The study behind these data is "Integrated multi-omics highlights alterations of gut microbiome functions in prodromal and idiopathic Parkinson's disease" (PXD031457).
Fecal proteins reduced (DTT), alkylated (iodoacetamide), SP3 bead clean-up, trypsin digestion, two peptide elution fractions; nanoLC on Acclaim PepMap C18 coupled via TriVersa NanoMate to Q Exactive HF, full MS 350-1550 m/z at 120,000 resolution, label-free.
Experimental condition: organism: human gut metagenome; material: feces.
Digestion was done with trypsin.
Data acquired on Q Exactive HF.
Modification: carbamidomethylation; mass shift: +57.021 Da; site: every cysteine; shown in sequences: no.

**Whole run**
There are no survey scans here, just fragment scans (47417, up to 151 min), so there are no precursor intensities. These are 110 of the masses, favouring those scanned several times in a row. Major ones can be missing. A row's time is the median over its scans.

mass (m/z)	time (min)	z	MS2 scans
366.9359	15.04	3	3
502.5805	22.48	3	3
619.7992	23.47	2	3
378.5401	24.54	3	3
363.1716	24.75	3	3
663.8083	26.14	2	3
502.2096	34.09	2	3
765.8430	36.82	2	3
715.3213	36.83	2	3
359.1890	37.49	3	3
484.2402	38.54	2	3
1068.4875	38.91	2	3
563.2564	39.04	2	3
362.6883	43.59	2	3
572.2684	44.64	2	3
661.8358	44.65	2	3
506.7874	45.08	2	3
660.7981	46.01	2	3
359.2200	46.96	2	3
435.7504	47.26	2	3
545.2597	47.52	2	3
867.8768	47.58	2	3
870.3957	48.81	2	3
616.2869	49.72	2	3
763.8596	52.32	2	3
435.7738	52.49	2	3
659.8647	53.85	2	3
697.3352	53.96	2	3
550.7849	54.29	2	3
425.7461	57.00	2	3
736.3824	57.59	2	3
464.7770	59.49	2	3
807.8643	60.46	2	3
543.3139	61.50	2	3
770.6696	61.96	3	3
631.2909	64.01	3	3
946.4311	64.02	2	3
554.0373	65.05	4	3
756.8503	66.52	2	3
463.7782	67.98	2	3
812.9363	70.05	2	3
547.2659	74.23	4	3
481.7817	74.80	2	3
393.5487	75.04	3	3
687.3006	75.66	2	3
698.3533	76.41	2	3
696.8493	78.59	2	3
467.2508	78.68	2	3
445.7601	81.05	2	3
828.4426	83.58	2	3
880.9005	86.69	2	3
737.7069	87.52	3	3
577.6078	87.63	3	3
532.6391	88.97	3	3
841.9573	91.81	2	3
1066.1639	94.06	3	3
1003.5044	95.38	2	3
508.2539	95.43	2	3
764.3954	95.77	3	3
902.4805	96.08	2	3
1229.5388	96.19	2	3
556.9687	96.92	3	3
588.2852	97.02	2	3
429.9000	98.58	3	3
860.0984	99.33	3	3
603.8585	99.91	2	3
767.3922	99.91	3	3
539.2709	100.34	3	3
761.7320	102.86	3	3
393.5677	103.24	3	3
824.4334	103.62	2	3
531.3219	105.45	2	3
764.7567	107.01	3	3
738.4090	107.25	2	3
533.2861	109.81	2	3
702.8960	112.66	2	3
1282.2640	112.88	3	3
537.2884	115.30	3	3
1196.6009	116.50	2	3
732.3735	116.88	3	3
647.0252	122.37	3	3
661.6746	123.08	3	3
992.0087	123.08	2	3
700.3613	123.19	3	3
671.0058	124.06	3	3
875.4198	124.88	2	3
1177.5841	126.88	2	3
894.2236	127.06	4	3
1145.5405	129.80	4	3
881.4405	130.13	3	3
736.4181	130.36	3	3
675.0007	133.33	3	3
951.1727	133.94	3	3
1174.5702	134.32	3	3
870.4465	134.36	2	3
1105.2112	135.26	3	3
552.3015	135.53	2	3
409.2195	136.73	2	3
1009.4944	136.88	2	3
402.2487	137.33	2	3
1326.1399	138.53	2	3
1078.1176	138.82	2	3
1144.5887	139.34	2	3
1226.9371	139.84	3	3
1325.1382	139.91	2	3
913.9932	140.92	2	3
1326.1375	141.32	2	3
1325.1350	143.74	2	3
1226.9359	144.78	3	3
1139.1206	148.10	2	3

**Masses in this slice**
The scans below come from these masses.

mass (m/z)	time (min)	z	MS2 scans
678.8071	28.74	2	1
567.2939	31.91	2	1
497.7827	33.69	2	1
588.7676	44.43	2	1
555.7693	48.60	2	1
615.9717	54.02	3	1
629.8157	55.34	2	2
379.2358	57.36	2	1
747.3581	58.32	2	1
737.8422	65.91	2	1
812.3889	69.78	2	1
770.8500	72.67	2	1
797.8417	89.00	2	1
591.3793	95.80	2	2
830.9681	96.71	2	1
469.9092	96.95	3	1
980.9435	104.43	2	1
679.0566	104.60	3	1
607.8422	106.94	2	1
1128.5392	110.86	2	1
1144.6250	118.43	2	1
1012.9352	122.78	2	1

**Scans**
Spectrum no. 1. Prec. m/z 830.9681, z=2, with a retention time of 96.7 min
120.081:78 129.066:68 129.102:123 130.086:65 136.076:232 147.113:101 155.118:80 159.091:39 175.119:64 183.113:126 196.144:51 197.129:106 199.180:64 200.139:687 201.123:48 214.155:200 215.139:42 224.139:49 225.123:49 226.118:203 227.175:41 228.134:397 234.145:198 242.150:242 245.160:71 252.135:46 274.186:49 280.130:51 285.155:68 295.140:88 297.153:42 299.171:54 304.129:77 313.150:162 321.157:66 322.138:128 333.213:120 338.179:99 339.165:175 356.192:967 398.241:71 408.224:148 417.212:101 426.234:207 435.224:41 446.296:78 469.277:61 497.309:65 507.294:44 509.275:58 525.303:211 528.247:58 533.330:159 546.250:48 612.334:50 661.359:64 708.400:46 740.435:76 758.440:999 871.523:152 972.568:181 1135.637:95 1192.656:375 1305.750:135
Peptide: NLQIGYTLPQSLVSK
Reliability: 0.99
Ion assignments:
y(1) +K: 147.113
y(2) +S: 234.145
y(3) +V: 333.213
y(4) +L: 446.296
y(5) +S: 533.330
y(7) +PQ: 758.440
y(8) +L: 871.523
y(9) +T: 972.568
y(10) +Y: 1135.637
y(11) +G: 1192.656
y(12) +I: 1305.750
b(2) +NL: 228.134
b(3) +Q: 356.192
b(4) +I: 469.277
y(1)-H2O: 129.102
y(1)-NH3: 130.086
y(7)-H2O: 740.435
y(13)-H2O^2: 708.400
b(3)-H2O: 338.179
b(3)-NH3: 339.165
b(5)-NH3: 509.275
a(2): 200.139
int. SL-H2O: 183.113
int. TL-H2O: 197.129
int. SL: 201.123
int. LQ-CO: 214.155
int. TL: 215.139
int. PQ: 226.118
int. LQ: 242.150
int. PQS-H2O: 295.140
int. QIG: 299.171
int. GYT-H2O: 304.129
int. PQS: 313.150
int. GYT: 322.138
int. LPQS: 426.234
int. IGYT: 435.224
int. PQSLV: 525.303
int. PQSLVS: 612.334
imm(Y): 136.076

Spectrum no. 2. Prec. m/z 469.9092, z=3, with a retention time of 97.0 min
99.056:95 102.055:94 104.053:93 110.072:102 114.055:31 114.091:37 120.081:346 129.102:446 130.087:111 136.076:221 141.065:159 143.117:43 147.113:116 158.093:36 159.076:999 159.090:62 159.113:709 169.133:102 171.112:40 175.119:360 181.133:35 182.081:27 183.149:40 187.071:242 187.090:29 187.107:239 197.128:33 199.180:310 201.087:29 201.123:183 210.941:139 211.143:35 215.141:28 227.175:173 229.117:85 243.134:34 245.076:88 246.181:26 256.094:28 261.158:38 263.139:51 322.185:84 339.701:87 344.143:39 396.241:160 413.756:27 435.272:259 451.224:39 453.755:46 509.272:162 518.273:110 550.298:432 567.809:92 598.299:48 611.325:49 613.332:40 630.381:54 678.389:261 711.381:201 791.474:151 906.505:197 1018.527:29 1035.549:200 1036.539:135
Peptide: DASVEDLKDLFR
Reliability: 0.99
Ion assignments:
y(1) +R: 175.119
y(2) +F: 322.185
y(3) +L: 435.272
y(4) +D: 550.298
y(5) +K: 678.389
y(5)^2: 339.701
y(6) +L: 791.474
y(6)^2: 396.241
y(7) +D: 906.505
y(7)^2: 453.755
y(8) +E: 1035.549
y(8)^2: 518.273
y(9)^2 +V: 567.809
y(10)^2 +S: 611.325
b(2) +DA: 187.071
y(1)-NH3: 158.093
y(8)-NH3: 1018.527
y(8)-H2O^2: 509.272
b(3)-H2O: 256.094
a(2): 159.076
int. SV-CO: 159.113
int. SV: 187.107
int. VE-CO: 201.123
int. VE: 229.117
int. ED: 245.076
int. LF: 261.158
int. VED: 344.143
imm(E): 102.055
imm(F): 120.081

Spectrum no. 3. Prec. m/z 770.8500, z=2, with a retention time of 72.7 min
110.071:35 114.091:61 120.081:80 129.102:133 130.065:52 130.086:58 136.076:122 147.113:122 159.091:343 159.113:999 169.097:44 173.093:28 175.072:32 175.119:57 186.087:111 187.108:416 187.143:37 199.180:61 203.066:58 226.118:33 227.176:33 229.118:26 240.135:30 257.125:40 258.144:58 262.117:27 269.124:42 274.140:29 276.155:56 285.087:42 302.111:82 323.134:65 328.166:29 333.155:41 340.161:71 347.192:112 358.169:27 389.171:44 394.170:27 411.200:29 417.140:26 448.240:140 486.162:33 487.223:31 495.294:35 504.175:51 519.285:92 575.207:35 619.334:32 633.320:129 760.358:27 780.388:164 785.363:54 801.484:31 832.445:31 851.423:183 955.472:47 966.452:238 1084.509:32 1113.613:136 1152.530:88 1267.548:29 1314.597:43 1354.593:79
Peptide: SVSDWDAFNATAEK
Reliability: 0.99
Ion assignments:
y(1) +K: 147.113
y(2) +E: 276.155
y(3) +A: 347.192
y(4) +T: 448.240
y(6) +NA: 633.320
y(7) +F: 780.388
y(8) +A: 851.423
y(9) +D: 966.452
y(10) +W: 1152.530
y(11) +D: 1267.548
y(12) +S: 1354.593
b(2) +SV: 187.108
b(3) +S: 274.140
b(4) +D: 389.171
y(1)-H2O: 129.102
y(1)-NH3: 130.086
y(2)-H2O: 258.144
b(2)-H2O: 169.097
a(2): 159.113
int. AT: 173.093
int. SD-CO: 175.072
int. NA: 186.087
int. SD: 203.066
int. FN: 262.117
int. DW: 302.111
int. AFN: 333.155
int. NATA: 358.169
int. DWD: 417.140
int. SDWD: 504.175
imm(F): 120.081
imm(W): 159.091

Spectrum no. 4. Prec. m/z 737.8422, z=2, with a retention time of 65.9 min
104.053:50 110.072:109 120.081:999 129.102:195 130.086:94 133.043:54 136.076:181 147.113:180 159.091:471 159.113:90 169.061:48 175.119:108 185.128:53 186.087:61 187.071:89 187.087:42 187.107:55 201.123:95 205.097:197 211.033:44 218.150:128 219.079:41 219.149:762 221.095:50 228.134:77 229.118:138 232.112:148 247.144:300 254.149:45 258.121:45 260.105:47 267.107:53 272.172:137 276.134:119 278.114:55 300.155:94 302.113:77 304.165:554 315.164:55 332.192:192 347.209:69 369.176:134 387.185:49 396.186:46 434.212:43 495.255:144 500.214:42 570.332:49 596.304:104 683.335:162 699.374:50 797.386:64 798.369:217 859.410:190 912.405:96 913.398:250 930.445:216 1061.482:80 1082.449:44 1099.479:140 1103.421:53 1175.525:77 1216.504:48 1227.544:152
Peptide: VFGAWDN[+0.9840]STYNAK selected as M+1
Reliability: 0.90
Ion assignments:
y(1) +K: 147.113
y(2) +A: 218.150
y(3) +N: 332.192
y(4) +Y: 495.255
y(5) +T: 596.304
y(6) +S: 683.335
y(7) +N[+0.9840]: 798.369
y(8) +D: 913.398
y(9) +W: 1099.479
b(2) +VF: 247.144
b(3) +G: 304.165
y(1)-H2O: 129.102
y(1)-NH3: 130.086
y(2)-NH3: 201.123
y(3)-NH3: 315.164
y(9)-NH3: 1082.449
a(2): 219.149
int. NA: 186.087
int. FG: 205.097
int. AW: 258.121
int. FGA: 276.134
int. YN: 278.114
int. WD: 302.113
imm(F): 120.081
imm(Y): 136.076
imm(W): 159.091

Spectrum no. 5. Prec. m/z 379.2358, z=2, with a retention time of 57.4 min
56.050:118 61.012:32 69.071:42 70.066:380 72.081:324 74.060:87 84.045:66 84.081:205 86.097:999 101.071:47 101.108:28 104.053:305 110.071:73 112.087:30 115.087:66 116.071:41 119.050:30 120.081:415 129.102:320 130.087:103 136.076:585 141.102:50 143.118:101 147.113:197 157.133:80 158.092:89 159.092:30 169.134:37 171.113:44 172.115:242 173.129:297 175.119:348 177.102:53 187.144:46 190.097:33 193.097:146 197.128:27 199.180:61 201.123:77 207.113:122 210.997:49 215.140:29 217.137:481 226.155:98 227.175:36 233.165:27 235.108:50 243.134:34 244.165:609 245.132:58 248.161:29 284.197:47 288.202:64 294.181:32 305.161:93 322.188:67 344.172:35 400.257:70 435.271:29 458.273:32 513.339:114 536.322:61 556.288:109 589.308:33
Peptide: none found

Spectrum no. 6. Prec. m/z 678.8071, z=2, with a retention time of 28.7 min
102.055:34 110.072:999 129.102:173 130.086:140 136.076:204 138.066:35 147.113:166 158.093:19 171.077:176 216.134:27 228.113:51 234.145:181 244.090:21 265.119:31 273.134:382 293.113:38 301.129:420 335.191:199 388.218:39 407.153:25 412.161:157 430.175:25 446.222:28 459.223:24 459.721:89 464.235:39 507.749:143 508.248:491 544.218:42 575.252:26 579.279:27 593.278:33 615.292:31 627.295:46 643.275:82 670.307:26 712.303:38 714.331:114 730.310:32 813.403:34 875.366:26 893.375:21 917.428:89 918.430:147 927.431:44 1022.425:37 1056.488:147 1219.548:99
Peptide: HYENVSYETSK
Reliability: 0.99
Ion assignments:
y(1) +K: 147.113
y(2) +S: 234.145
y(3) +T: 335.191
y(4) +E: 464.235
y(5) +Y: 627.295
y(6) +S: 714.331
y(7) +V: 813.403
y(8) +N: 927.431
y(9) +E: 1056.488
y(10) +Y: 1219.548
b(2) +HY: 301.129
b(3) +E: 430.175
b(4) +N: 544.218
b(5) +V: 643.275
b(6) +S: 730.310
b(7) +Y: 893.375
b(8) +E: 1022.425
y(1)-H2O: 129.102
y(1)-NH3: 130.086
y(2)-H2O: 216.134
y(4)-H2O: 446.222
b(3)-H2O: 412.161
b(6)-H2O: 712.303
b(7)-H2O: 875.366
a(2): 273.134
a(5): 615.292
prec-NH3^2: 670.307
int. YE-CO: 265.119
int. YE: 293.113
int. YEN: 407.153
imm(E): 102.055
imm(H): 110.072
imm(Y): 136.076

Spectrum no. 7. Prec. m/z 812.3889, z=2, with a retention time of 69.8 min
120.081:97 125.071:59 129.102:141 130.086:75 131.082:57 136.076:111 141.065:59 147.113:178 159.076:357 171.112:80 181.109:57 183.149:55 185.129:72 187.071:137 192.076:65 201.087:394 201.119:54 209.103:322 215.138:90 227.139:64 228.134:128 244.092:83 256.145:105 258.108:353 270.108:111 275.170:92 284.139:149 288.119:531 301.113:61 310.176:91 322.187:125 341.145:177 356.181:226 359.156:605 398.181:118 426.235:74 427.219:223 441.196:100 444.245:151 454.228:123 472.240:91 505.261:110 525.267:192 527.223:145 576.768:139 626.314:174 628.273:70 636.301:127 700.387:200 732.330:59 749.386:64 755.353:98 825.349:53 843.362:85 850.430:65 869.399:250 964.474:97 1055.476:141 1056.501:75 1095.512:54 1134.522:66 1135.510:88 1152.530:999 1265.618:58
Peptide: TGEALPWNETSQYK
Reliability: 0.99
Ion assignments:
y(1) +K: 147.113
y(2) +Y: 310.176
y(4) +SQ: 525.267
y(5) +T: 626.314
y(6) +E: 755.353
y(8) +WN: 1055.476
y(9) +P: 1152.530
y(9)^2: 576.768
y(10) +L: 1265.618
b(2) +TG: 159.076
b(3) +E: 288.119
b(4) +A: 359.156
b(5) +L: 472.240
y(1)-H2O: 129.102
y(1)-NH3: 130.086
y(9)-H2O: 1134.522
y(9)-NH3: 1135.510
b(2)-H2O: 141.065
b(3)-H2O: 270.108
b(4)-H2O: 341.145
b(5)-H2O: 454.228
a(2): 131.082
a(5): 444.245
int. AL: 185.129
int. GE: 187.071
int. EA: 201.087
int. NE: 244.092
int. PW-CO: 256.145
int. GEA: 258.108
int. PW: 284.139
int. PWN: 398.181
int. PWNE: 527.223
int. PWNET: 628.273
imm(Y): 136.076

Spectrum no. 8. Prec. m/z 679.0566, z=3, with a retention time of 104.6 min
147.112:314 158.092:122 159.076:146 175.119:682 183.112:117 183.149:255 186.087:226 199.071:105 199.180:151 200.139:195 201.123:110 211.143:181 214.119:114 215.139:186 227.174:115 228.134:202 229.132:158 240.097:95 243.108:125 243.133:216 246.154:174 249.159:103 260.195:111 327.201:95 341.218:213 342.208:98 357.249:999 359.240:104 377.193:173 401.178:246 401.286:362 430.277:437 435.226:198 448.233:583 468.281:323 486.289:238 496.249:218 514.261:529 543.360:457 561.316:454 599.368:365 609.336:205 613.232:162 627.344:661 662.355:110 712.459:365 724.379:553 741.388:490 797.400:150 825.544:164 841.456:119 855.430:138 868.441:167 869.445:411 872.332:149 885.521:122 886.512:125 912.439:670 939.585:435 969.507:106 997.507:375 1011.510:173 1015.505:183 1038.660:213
Peptide: ERDILNQQVNLLIEPIK
Reliability: 0.99
Ion assignments:
y(1) +K: 147.112
y(2) +I: 260.195
y(3) +P: 357.249
y(4) +E: 486.289
y(5) +I: 599.368
y(6) +L: 712.459
y(7) +L: 825.544
y(8) +N: 939.585
y(9) +V: 1038.660
b(3) +ERD: 401.178
b(4) +I: 514.261
b(5) +L: 627.344
b(6) +N: 741.388
b(7) +Q: 869.445
b(7)^2: 435.226
b(8) +Q: 997.507
b(11)^2 +VNL: 662.355
y(4)-H2O: 468.281
b(4)-H2O: 496.249
b(5)-H2O: 609.336
a(7): 841.456
a(8): 969.507
int. PI-CO: 183.149
int. IL-CO: 199.180
int. LN-CO: 200.139
int. PI: 211.143
int. VN: 214.119
int. IE-CO: 215.139
int. IL: 227.174
int. LN: 228.134
int. NQ: 243.108
int. IE: 243.133
int. VNL: 327.201
int. ILN: 341.218

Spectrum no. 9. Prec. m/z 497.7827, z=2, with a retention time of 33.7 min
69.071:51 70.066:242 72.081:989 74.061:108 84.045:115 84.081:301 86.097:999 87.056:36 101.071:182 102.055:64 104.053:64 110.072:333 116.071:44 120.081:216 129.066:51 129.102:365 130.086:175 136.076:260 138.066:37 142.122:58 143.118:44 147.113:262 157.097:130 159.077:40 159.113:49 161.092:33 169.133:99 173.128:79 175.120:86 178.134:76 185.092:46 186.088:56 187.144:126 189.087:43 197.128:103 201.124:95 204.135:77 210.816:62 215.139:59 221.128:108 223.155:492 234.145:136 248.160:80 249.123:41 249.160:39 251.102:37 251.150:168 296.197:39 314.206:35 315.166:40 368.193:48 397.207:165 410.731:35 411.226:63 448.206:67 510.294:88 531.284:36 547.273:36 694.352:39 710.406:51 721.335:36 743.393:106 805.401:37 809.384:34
Peptide: VGQTVIYSK
Reliability: 0.99
Ion assignments:
y(1) +K: 147.113
y(2) +S: 234.145
y(3) +Y: 397.207
y(4) +I: 510.294
y(6) +TV: 710.406
b(2) +VG: 157.097
y(1)-NH3: 130.086
y(7)-H2O^2: 410.731
y(7)-NH3^2: 411.226
b(4)-H2O: 368.193
a(2): 129.102
int. TV-CO: 173.128
int. GQ: 186.088
int. TV: 201.124
int. YS: 251.102
int. TVI-H2O: 296.197
int. TVI: 314.206
imm(V): 72.081
imm(T): 74.061
imm(Q-NH3): 84.045
imm(K-NH3): 84.081
imm(L/I): 86.097
imm(Q): 101.071
imm(Y): 136.076

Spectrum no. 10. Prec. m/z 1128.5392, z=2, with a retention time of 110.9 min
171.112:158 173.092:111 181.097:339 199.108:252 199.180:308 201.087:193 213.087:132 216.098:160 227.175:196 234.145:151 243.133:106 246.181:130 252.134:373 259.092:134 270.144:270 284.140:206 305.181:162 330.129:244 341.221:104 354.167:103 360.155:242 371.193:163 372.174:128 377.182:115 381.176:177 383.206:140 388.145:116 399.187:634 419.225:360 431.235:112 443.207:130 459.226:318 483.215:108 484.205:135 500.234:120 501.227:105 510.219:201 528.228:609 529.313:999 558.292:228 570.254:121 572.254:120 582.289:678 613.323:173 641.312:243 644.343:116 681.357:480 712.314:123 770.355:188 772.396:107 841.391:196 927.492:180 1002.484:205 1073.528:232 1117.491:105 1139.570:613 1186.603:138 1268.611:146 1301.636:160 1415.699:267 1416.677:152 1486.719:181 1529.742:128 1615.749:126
Peptide: PTAEELEAFEPDFVVYNASK
Reliability: 0.99
Ion assignments:
y(2) +SK: 234.145
y(3) +A: 305.181
y(4) +N: 419.225
y(5) +Y: 582.289
y(6) +V: 681.357
y(8) +FV: 927.492
y(10) +PD: 1139.570
y(11) +E: 1268.611
y(13) +AF: 1486.719
y(14) +E: 1615.749
b(2) +PT: 199.108
b(3) +A: 270.144
b(4) +E: 399.187
b(5) +E: 528.228
b(6) +L: 641.312
b(7) +E: 770.355
b(8) +A: 841.391
b(10) +FE: 1117.491
b(2)-H2O: 181.097
b(3)-H2O: 252.134
b(4)-H2O: 381.176
b(5)-H2O: 510.219
a(2): 171.112
a(4): 371.193
a(5): 500.234
int. TA: 173.092
int. AE: 201.087
int. PD: 213.087
int. EL: 243.133
int. EE: 259.092
int. AEE: 330.129
int. EEL-H2O: 354.167
int. PDF: 360.155
int. EEL: 372.174
int. VYN: 377.182
int. PDFV: 459.226
int. PDFVV: 558.292

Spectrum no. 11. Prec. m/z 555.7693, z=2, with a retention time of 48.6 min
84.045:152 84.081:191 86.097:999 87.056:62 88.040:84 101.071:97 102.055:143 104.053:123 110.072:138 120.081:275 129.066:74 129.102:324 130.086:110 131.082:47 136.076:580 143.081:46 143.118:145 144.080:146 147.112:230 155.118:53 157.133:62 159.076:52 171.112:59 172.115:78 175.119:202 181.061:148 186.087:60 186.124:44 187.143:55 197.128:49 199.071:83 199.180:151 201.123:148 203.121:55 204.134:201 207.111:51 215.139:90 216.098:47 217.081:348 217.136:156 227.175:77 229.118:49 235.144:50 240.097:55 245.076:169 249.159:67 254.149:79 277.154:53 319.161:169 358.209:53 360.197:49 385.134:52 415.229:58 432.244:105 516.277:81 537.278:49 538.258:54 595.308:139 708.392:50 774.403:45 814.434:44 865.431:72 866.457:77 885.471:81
Peptide: DEGTIYLDGK
Reliability: 0.99
Ion assignments:
y(1) +K: 147.112
y(2) +G: 204.134
y(3) +D: 319.161
y(4) +L: 432.244
y(5) +Y: 595.308
y(6) +I: 708.392
y(8) +GT: 866.457
b(2) +DE: 245.076
y(1)-H2O: 129.102
y(1)-NH3: 130.086
y(2)-H2O: 186.124
b(4)-H2O: 385.134
a(1): 88.040
a(2): 217.081
int. GT-CO: 131.082
int. GT: 159.076
int. TI-CO: 187.143
int. TI-H2O: 197.128
int. LD-CO: 201.123
int. TI: 215.139
int. LD: 229.118
int. IY-CO: 249.159
int. IY: 277.154
imm(E-H2O): 84.045
imm(K-NH3): 84.081
imm(L/I): 86.097
imm(E): 102.055
imm(Y): 136.076

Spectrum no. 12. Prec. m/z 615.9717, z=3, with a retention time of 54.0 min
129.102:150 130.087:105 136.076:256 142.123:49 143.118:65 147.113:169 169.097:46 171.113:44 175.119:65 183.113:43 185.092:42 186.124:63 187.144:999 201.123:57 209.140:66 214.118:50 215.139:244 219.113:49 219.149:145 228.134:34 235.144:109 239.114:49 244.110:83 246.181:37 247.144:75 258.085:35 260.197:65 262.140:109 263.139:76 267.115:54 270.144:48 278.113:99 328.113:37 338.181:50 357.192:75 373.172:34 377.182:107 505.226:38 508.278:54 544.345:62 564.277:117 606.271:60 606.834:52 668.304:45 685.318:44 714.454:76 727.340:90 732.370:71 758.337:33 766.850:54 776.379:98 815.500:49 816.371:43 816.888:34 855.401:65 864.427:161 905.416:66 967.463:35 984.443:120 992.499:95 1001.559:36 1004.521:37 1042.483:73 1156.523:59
Peptide: no peptide assigned

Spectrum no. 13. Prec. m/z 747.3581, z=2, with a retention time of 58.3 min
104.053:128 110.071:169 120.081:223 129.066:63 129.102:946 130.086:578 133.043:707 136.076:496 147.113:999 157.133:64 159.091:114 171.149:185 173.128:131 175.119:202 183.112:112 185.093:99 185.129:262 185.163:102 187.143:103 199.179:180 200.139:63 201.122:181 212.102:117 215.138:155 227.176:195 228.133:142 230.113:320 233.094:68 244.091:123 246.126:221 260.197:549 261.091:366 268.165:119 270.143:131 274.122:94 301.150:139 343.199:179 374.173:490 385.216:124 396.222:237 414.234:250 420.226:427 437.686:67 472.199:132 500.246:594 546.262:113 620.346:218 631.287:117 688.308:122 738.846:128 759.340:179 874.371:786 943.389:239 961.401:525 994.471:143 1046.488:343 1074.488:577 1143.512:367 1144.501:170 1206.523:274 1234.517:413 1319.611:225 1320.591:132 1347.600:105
Peptide: RVEDMGADSLCIK
Reliability: 0.99
Ion assignments:
y(1) +K: 147.113
y(2) +I: 260.197
y(3) +C: 420.226
y(5) +SL: 620.346
y(9): 994.471
b(3) +RVE: 385.216
b(4) +D: 500.246
b(5) +M: 631.287
b(6) +G: 688.308
b(7) +A: 759.340
b(8) +D: 874.371
b(8)^2: 437.686
b(9) +S: 961.401
b(10) +L: 1074.488
b(11) +C: 1234.517
b(12) +I: 1347.600
y(1)-H2O: 129.102
y(1)-NH3: 130.086
y(12)-NH3: 1320.591
b(9)-H2O: 943.389
b(9)-H2O^2: 472.199
a(10): 1046.488
a(11): 1206.523
a(12): 1319.611
prec-NH3^2: 738.846
int. GA: 129.066
int. SL-CO: 173.128
int. SL-H2O: 183.112
int. SL: 201.122
int. GAD: 244.091
int. LC-CO: 246.126
int. LC: 274.122
imm(M): 104.053
imm(C(cam)): 133.043

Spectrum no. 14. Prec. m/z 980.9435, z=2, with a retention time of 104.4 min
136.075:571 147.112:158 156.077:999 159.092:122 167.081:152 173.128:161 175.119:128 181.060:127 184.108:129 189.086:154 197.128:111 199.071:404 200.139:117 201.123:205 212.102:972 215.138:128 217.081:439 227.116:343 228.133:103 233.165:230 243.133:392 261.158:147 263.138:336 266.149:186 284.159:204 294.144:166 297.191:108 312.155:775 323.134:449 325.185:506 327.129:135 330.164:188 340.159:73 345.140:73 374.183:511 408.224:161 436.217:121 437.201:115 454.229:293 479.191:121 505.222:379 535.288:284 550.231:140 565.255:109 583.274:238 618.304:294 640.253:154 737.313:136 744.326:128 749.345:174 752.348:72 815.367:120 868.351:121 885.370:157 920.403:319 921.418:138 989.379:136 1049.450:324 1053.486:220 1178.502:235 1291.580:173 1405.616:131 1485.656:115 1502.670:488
Peptide: ESIEPNLEEGNMLMFAH
Reliability: 0.99
Ion assignments:
y(1) +H: 156.077
y(2) +A: 227.116
y(3) +F: 374.183
y(4) +M: 505.222
y(5) +L: 618.304
y(6) +M: 749.345
y(8) +GN: 920.403
y(9) +E: 1049.450
y(10) +E: 1178.502
y(11) +L: 1291.580
y(12) +N: 1405.616
y(13) +P: 1502.670
b(2) +ES: 217.081
b(3) +I: 330.164
y(13)-NH3: 1485.656
b(2)-H2O: 199.071
b(3)-H2O: 312.155
a(2): 189.086
int. SI-CO: 173.128
int. PN-CO: 184.108
int. NL-CO: 200.139
int. SI: 201.123
int. PN: 212.102
int. IE-CO: 215.138
int. NL: 228.133
int. IE: 243.133
int. PNL: 325.185
int. IEPN: 454.229
int. PNLEE: 583.274

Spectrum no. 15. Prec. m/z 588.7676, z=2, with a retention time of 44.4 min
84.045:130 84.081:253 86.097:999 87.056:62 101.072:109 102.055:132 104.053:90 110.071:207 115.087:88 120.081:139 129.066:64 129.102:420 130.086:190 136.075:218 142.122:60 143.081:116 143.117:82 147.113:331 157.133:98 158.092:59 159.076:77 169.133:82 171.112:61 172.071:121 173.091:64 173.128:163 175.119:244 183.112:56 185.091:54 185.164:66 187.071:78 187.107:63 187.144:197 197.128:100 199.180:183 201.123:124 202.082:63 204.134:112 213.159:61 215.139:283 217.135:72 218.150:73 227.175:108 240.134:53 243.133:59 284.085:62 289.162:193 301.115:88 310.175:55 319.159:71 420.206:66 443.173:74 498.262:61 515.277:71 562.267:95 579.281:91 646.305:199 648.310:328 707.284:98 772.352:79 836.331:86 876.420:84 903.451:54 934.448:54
Peptide: NGEEVPFDNR
Reliability: 0.75
Ion assignments:
y(1) +R: 175.119
y(2) +N: 289.162
y(5) +PFD: 648.310
y(7) +EV: 876.420
b(2) +NG: 172.071
b(3) +E: 301.115
y(1)-NH3: 158.092
b(3)-NH3: 284.085
a(1): 87.056
imm(E-H2O): 84.045
imm(E): 102.055
imm(F): 120.081

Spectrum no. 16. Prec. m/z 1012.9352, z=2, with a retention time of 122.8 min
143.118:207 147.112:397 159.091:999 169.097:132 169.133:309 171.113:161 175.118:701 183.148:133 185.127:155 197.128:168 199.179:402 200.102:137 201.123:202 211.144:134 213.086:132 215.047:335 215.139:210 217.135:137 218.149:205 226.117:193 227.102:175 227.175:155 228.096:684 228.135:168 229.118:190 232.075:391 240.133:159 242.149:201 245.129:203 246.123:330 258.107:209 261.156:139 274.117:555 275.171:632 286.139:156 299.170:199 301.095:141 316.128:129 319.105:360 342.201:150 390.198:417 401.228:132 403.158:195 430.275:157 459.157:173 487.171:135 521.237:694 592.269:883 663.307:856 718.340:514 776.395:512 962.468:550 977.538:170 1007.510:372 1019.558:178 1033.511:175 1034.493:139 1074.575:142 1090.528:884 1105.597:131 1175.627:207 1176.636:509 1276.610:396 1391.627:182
Peptide: ACSWEDWGAWLAAMDGAK
Reliability: 0.99
Ion assignments:
y(1) +K: 147.112
y(2) +A: 218.149
y(3) +G: 275.171
y(4) +D: 390.198
y(5) +M: 521.237
y(6) +A: 592.269
y(7) +A: 663.307
y(8) +L: 776.395
y(9) +W: 962.468
y(10) +A: 1033.511
y(11) +G: 1090.528
y(12) +W: 1276.610
y(13) +D: 1391.627
b(2) +AC: 232.075
b(3) +S: 319.105
y(2)-NH3: 201.123
b(3)-H2O: 301.095
b(4)-H2O: 487.171
int. LA: 185.127
int. SW-CO: 246.123
int. SW: 274.117
int. WE: 316.128
int. SWE: 403.158
imm(W): 159.091

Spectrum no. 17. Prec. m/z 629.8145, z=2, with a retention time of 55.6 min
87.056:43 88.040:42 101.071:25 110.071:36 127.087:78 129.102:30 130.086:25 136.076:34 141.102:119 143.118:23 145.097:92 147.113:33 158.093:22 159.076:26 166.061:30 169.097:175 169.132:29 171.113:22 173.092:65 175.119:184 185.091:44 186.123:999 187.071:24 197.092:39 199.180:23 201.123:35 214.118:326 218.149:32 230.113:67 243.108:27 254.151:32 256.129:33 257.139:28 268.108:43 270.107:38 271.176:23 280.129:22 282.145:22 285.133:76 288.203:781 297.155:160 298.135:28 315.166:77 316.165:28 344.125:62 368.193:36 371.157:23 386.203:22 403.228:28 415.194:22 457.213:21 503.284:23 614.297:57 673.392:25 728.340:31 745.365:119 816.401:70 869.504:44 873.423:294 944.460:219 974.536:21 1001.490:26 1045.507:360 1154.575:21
Peptide: unassigned

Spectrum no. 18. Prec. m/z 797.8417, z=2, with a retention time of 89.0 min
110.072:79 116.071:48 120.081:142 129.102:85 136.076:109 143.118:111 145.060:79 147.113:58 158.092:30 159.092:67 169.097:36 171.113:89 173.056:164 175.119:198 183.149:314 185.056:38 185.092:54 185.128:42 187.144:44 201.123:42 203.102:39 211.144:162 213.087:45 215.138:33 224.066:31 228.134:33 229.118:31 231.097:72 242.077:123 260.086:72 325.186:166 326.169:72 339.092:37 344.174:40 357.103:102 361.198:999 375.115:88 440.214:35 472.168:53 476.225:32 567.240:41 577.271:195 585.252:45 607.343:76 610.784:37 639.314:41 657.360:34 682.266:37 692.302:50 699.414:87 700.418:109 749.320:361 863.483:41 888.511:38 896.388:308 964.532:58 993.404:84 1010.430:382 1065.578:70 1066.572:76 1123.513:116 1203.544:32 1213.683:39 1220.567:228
Peptide: DGSDPLNFGDTDWR
Reliability: 0.99
Ion assignments:
y(1) +R: 175.119
y(2) +W: 361.198
y(3) +D: 476.225
y(4) +T: 577.271
y(5) +D: 692.302
y(6) +G: 749.320
y(7) +F: 896.388
y(8) +N: 1010.430
y(9) +L: 1123.513
y(10) +P: 1220.567
y(10)^2: 610.784
b(2) +DG: 173.056
b(3) +S: 260.086
b(4) +D: 375.115
b(5) +P: 472.168
b(6) +L: 585.252
y(1)-NH3: 158.092
y(2)-NH3: 344.174
y(8)-NH3: 993.404
y(10)-NH3: 1203.544
b(3)-H2O: 242.077
b(4)-H2O: 357.103
b(6)-H2O: 567.240
b(7)-NH3: 682.266
a(2): 145.060
int. PL-CO: 183.149
int. DP-CO: 185.092
int. PL: 211.144
int. DP: 213.087
int. LN: 228.134
int. PLN: 325.186
int. DPL: 326.169
int. DPLN: 440.214
imm(F): 120.081
imm(W): 159.092

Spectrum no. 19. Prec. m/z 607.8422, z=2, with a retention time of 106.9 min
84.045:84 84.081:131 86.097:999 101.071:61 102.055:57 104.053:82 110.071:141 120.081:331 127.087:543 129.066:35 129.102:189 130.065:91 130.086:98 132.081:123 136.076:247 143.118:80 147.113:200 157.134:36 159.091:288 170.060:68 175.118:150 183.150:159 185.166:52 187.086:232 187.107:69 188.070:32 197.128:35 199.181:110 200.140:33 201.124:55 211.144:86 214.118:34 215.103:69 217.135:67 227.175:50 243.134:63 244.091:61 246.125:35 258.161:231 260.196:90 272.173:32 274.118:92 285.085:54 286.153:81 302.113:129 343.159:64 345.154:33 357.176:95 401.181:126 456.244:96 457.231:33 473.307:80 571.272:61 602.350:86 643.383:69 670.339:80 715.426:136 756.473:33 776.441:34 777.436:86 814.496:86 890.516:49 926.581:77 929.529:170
Peptide: VWDVLENVIK
Reliability: 0.95
Ion assignments:
y(1) +K: 147.113
y(2) +I: 260.196
y(4) +NV: 473.307
y(5) +E: 602.350
y(6) +L: 715.426
y(7) +V: 814.496
y(8) +D: 929.529
b(2) +VW: 286.153
b(3) +D: 401.181
y(1)-H2O: 129.102
y(1)-NH3: 130.086
a(2): 258.161
int. ENV: 343.159
int. LEN: 357.176
int. VLEN: 456.244
int. DVLE: 457.231
imm(E-H2O): 84.045
imm(K-NH3): 84.081
imm(L/I): 86.097
imm(E): 102.055
imm(W): 159.091

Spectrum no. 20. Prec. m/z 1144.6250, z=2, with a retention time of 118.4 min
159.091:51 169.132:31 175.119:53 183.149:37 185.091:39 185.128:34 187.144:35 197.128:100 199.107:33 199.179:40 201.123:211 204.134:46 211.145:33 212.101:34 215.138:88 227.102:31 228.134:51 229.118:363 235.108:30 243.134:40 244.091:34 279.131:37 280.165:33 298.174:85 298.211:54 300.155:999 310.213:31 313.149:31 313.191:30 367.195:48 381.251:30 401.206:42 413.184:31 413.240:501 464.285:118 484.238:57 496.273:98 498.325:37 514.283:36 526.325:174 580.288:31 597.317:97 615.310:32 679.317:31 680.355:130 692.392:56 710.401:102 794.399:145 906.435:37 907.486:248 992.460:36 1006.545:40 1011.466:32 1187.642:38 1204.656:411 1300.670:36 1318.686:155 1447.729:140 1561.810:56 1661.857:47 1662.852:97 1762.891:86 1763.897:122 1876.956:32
Peptide: DLALITTIENPTVLNSEGFIK
Reliability: 0.99
Ion assignments:
y(4): 464.285
y(6) +SE: 680.355
y(7) +N: 794.399
y(8) +L: 907.486
y(9) +V: 1006.545
y(11) +PT: 1204.656
y(12) +N: 1318.686
y(13) +E: 1447.729
y(15) +TI: 1661.857
y(16) +T: 1762.891
b(2) +DL: 229.118
b(3) +A: 300.155
b(4) +L: 413.240
b(5) +I: 526.325
y(11)-NH3: 1187.642
y(12)-H2O: 1300.670
b(7)-H2O: 710.401
a(2): 201.123
a(5): 498.325
int. LA: 185.128
int. IT-CO: 187.144
int. IT-H2O: 197.128
int. PT: 199.107
int. NP: 212.101
int. IT: 215.138
int. LN: 228.134
int. IE: 243.134
int. EN: 244.091
int. PTV-H2O: 280.165
int. PTV: 298.174
int. LAL: 298.211
int. NPT: 313.149
y(16) M+1: 1763.897

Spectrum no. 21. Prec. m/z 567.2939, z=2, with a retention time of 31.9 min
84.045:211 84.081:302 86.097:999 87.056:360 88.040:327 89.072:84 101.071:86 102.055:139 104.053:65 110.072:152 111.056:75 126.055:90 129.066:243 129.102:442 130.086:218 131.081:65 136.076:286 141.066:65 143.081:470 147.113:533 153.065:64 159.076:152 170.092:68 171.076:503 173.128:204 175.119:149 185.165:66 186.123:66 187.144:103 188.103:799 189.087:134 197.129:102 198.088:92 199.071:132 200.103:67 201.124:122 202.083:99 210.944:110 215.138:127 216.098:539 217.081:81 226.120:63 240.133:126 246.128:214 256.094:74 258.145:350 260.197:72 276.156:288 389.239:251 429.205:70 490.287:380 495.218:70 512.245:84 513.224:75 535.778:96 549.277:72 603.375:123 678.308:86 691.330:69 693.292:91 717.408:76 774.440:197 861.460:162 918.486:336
Peptide: NTGSGNITIEK
Reliability: 0.99
Ion assignments:
y(1) +K: 147.113
y(2) +E: 276.156
y(3) +I: 389.239
y(4) +T: 490.287
y(5) +I: 603.375
y(6) +N: 717.408
y(7) +G: 774.440
y(8) +S: 861.460
y(9) +G: 918.486
b(2) +NT: 216.098
y(1)-H2O: 129.102
y(1)-NH3: 130.086
y(2)-H2O: 258.145
b(2)-H2O: 198.088
b(2)-NH3: 199.071
b(3)-NH3: 256.094
a(1): 87.056
a(2): 188.103
int. TG-CO: 131.081
int. TG-H2O: 141.066
int. TG: 159.076
int. IT-CO: 187.144
int. IT-H2O: 197.129
int. GSG: 202.083
int. IT: 215.138
imm(E-H2O): 84.045
imm(K-NH3): 84.081
imm(L/I): 86.097
imm(E): 102.055

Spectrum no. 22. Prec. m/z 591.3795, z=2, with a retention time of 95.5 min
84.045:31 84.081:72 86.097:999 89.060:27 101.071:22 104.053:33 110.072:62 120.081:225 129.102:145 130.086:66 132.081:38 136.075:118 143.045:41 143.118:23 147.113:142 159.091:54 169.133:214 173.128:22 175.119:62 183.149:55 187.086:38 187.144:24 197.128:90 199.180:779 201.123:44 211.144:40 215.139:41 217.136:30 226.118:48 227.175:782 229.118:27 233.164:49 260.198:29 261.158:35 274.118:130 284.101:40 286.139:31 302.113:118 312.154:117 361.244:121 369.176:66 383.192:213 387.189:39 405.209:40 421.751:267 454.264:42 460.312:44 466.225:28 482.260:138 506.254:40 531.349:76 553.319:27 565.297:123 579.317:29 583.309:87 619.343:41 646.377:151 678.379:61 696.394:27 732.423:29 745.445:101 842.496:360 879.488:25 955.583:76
Peptide: ILLPVDAVTIK
Reliability: 0.99
Ion assignments:
y(1) +K: 147.113
y(2) +I: 260.198
y(3) +T: 361.244
y(4) +V: 460.312
y(5) +A: 531.349
y(6) +D: 646.377
y(7) +V: 745.445
y(8) +P: 842.496
y(8)^2: 421.751
y(9) +L: 955.583
b(2) +IL: 227.175
y(1)-H2O: 129.102
y(1)-NH3: 130.086
a(2): 199.180
int. PV-CO: 169.133
int. VT-CO: 173.128
int. LP-CO: 183.149
int. TI-CO: 187.144
int. PV: 197.128
int. VT: 201.123
int. LP: 211.144
int. TI: 215.139
int. VDA: 286.139
int. PVD: 312.154
int. PVDA: 383.192
int. DAVT: 387.189
int. PVDAV: 482.260
int. PVDAVT: 583.309
imm(K-NH3): 84.081
imm(L/I): 86.097

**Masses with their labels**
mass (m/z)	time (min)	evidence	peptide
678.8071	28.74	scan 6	HYENVSYETSK
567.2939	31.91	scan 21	NTGSGNITIEK
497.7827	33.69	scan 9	VGQTVIYSK
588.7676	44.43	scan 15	NGEEVPFDNR (uncertain)
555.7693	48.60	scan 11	DEGTIYLDGK
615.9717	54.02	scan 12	unknown
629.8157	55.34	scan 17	unknown
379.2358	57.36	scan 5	unknown
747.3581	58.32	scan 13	RVEDMGADSLCIK
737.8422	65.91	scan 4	VFGAWDN[+0.9840]STYNAK selected as M+1
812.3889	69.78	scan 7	TGEALPWNETSQYK
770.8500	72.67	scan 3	SVSDWDAFNATAEK
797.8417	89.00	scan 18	DGSDPLNFGDTDWR
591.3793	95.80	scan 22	ILLPVDAVTIK
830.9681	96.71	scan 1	NLQIGYTLPQSLVSK
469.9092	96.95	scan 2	DASVEDLKDLFR
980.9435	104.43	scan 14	ESIEPNLEEGNMLMFAH
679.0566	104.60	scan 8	ERDILNQQVNLLIEPIK
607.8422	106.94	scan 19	VWDVLENVIK
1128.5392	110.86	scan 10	PTAEELEAFEPDFVVYNASK
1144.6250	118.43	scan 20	DLALITTIENPTVLNSEGFIK
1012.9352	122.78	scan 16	ACSWEDWGAWLAAMDGAK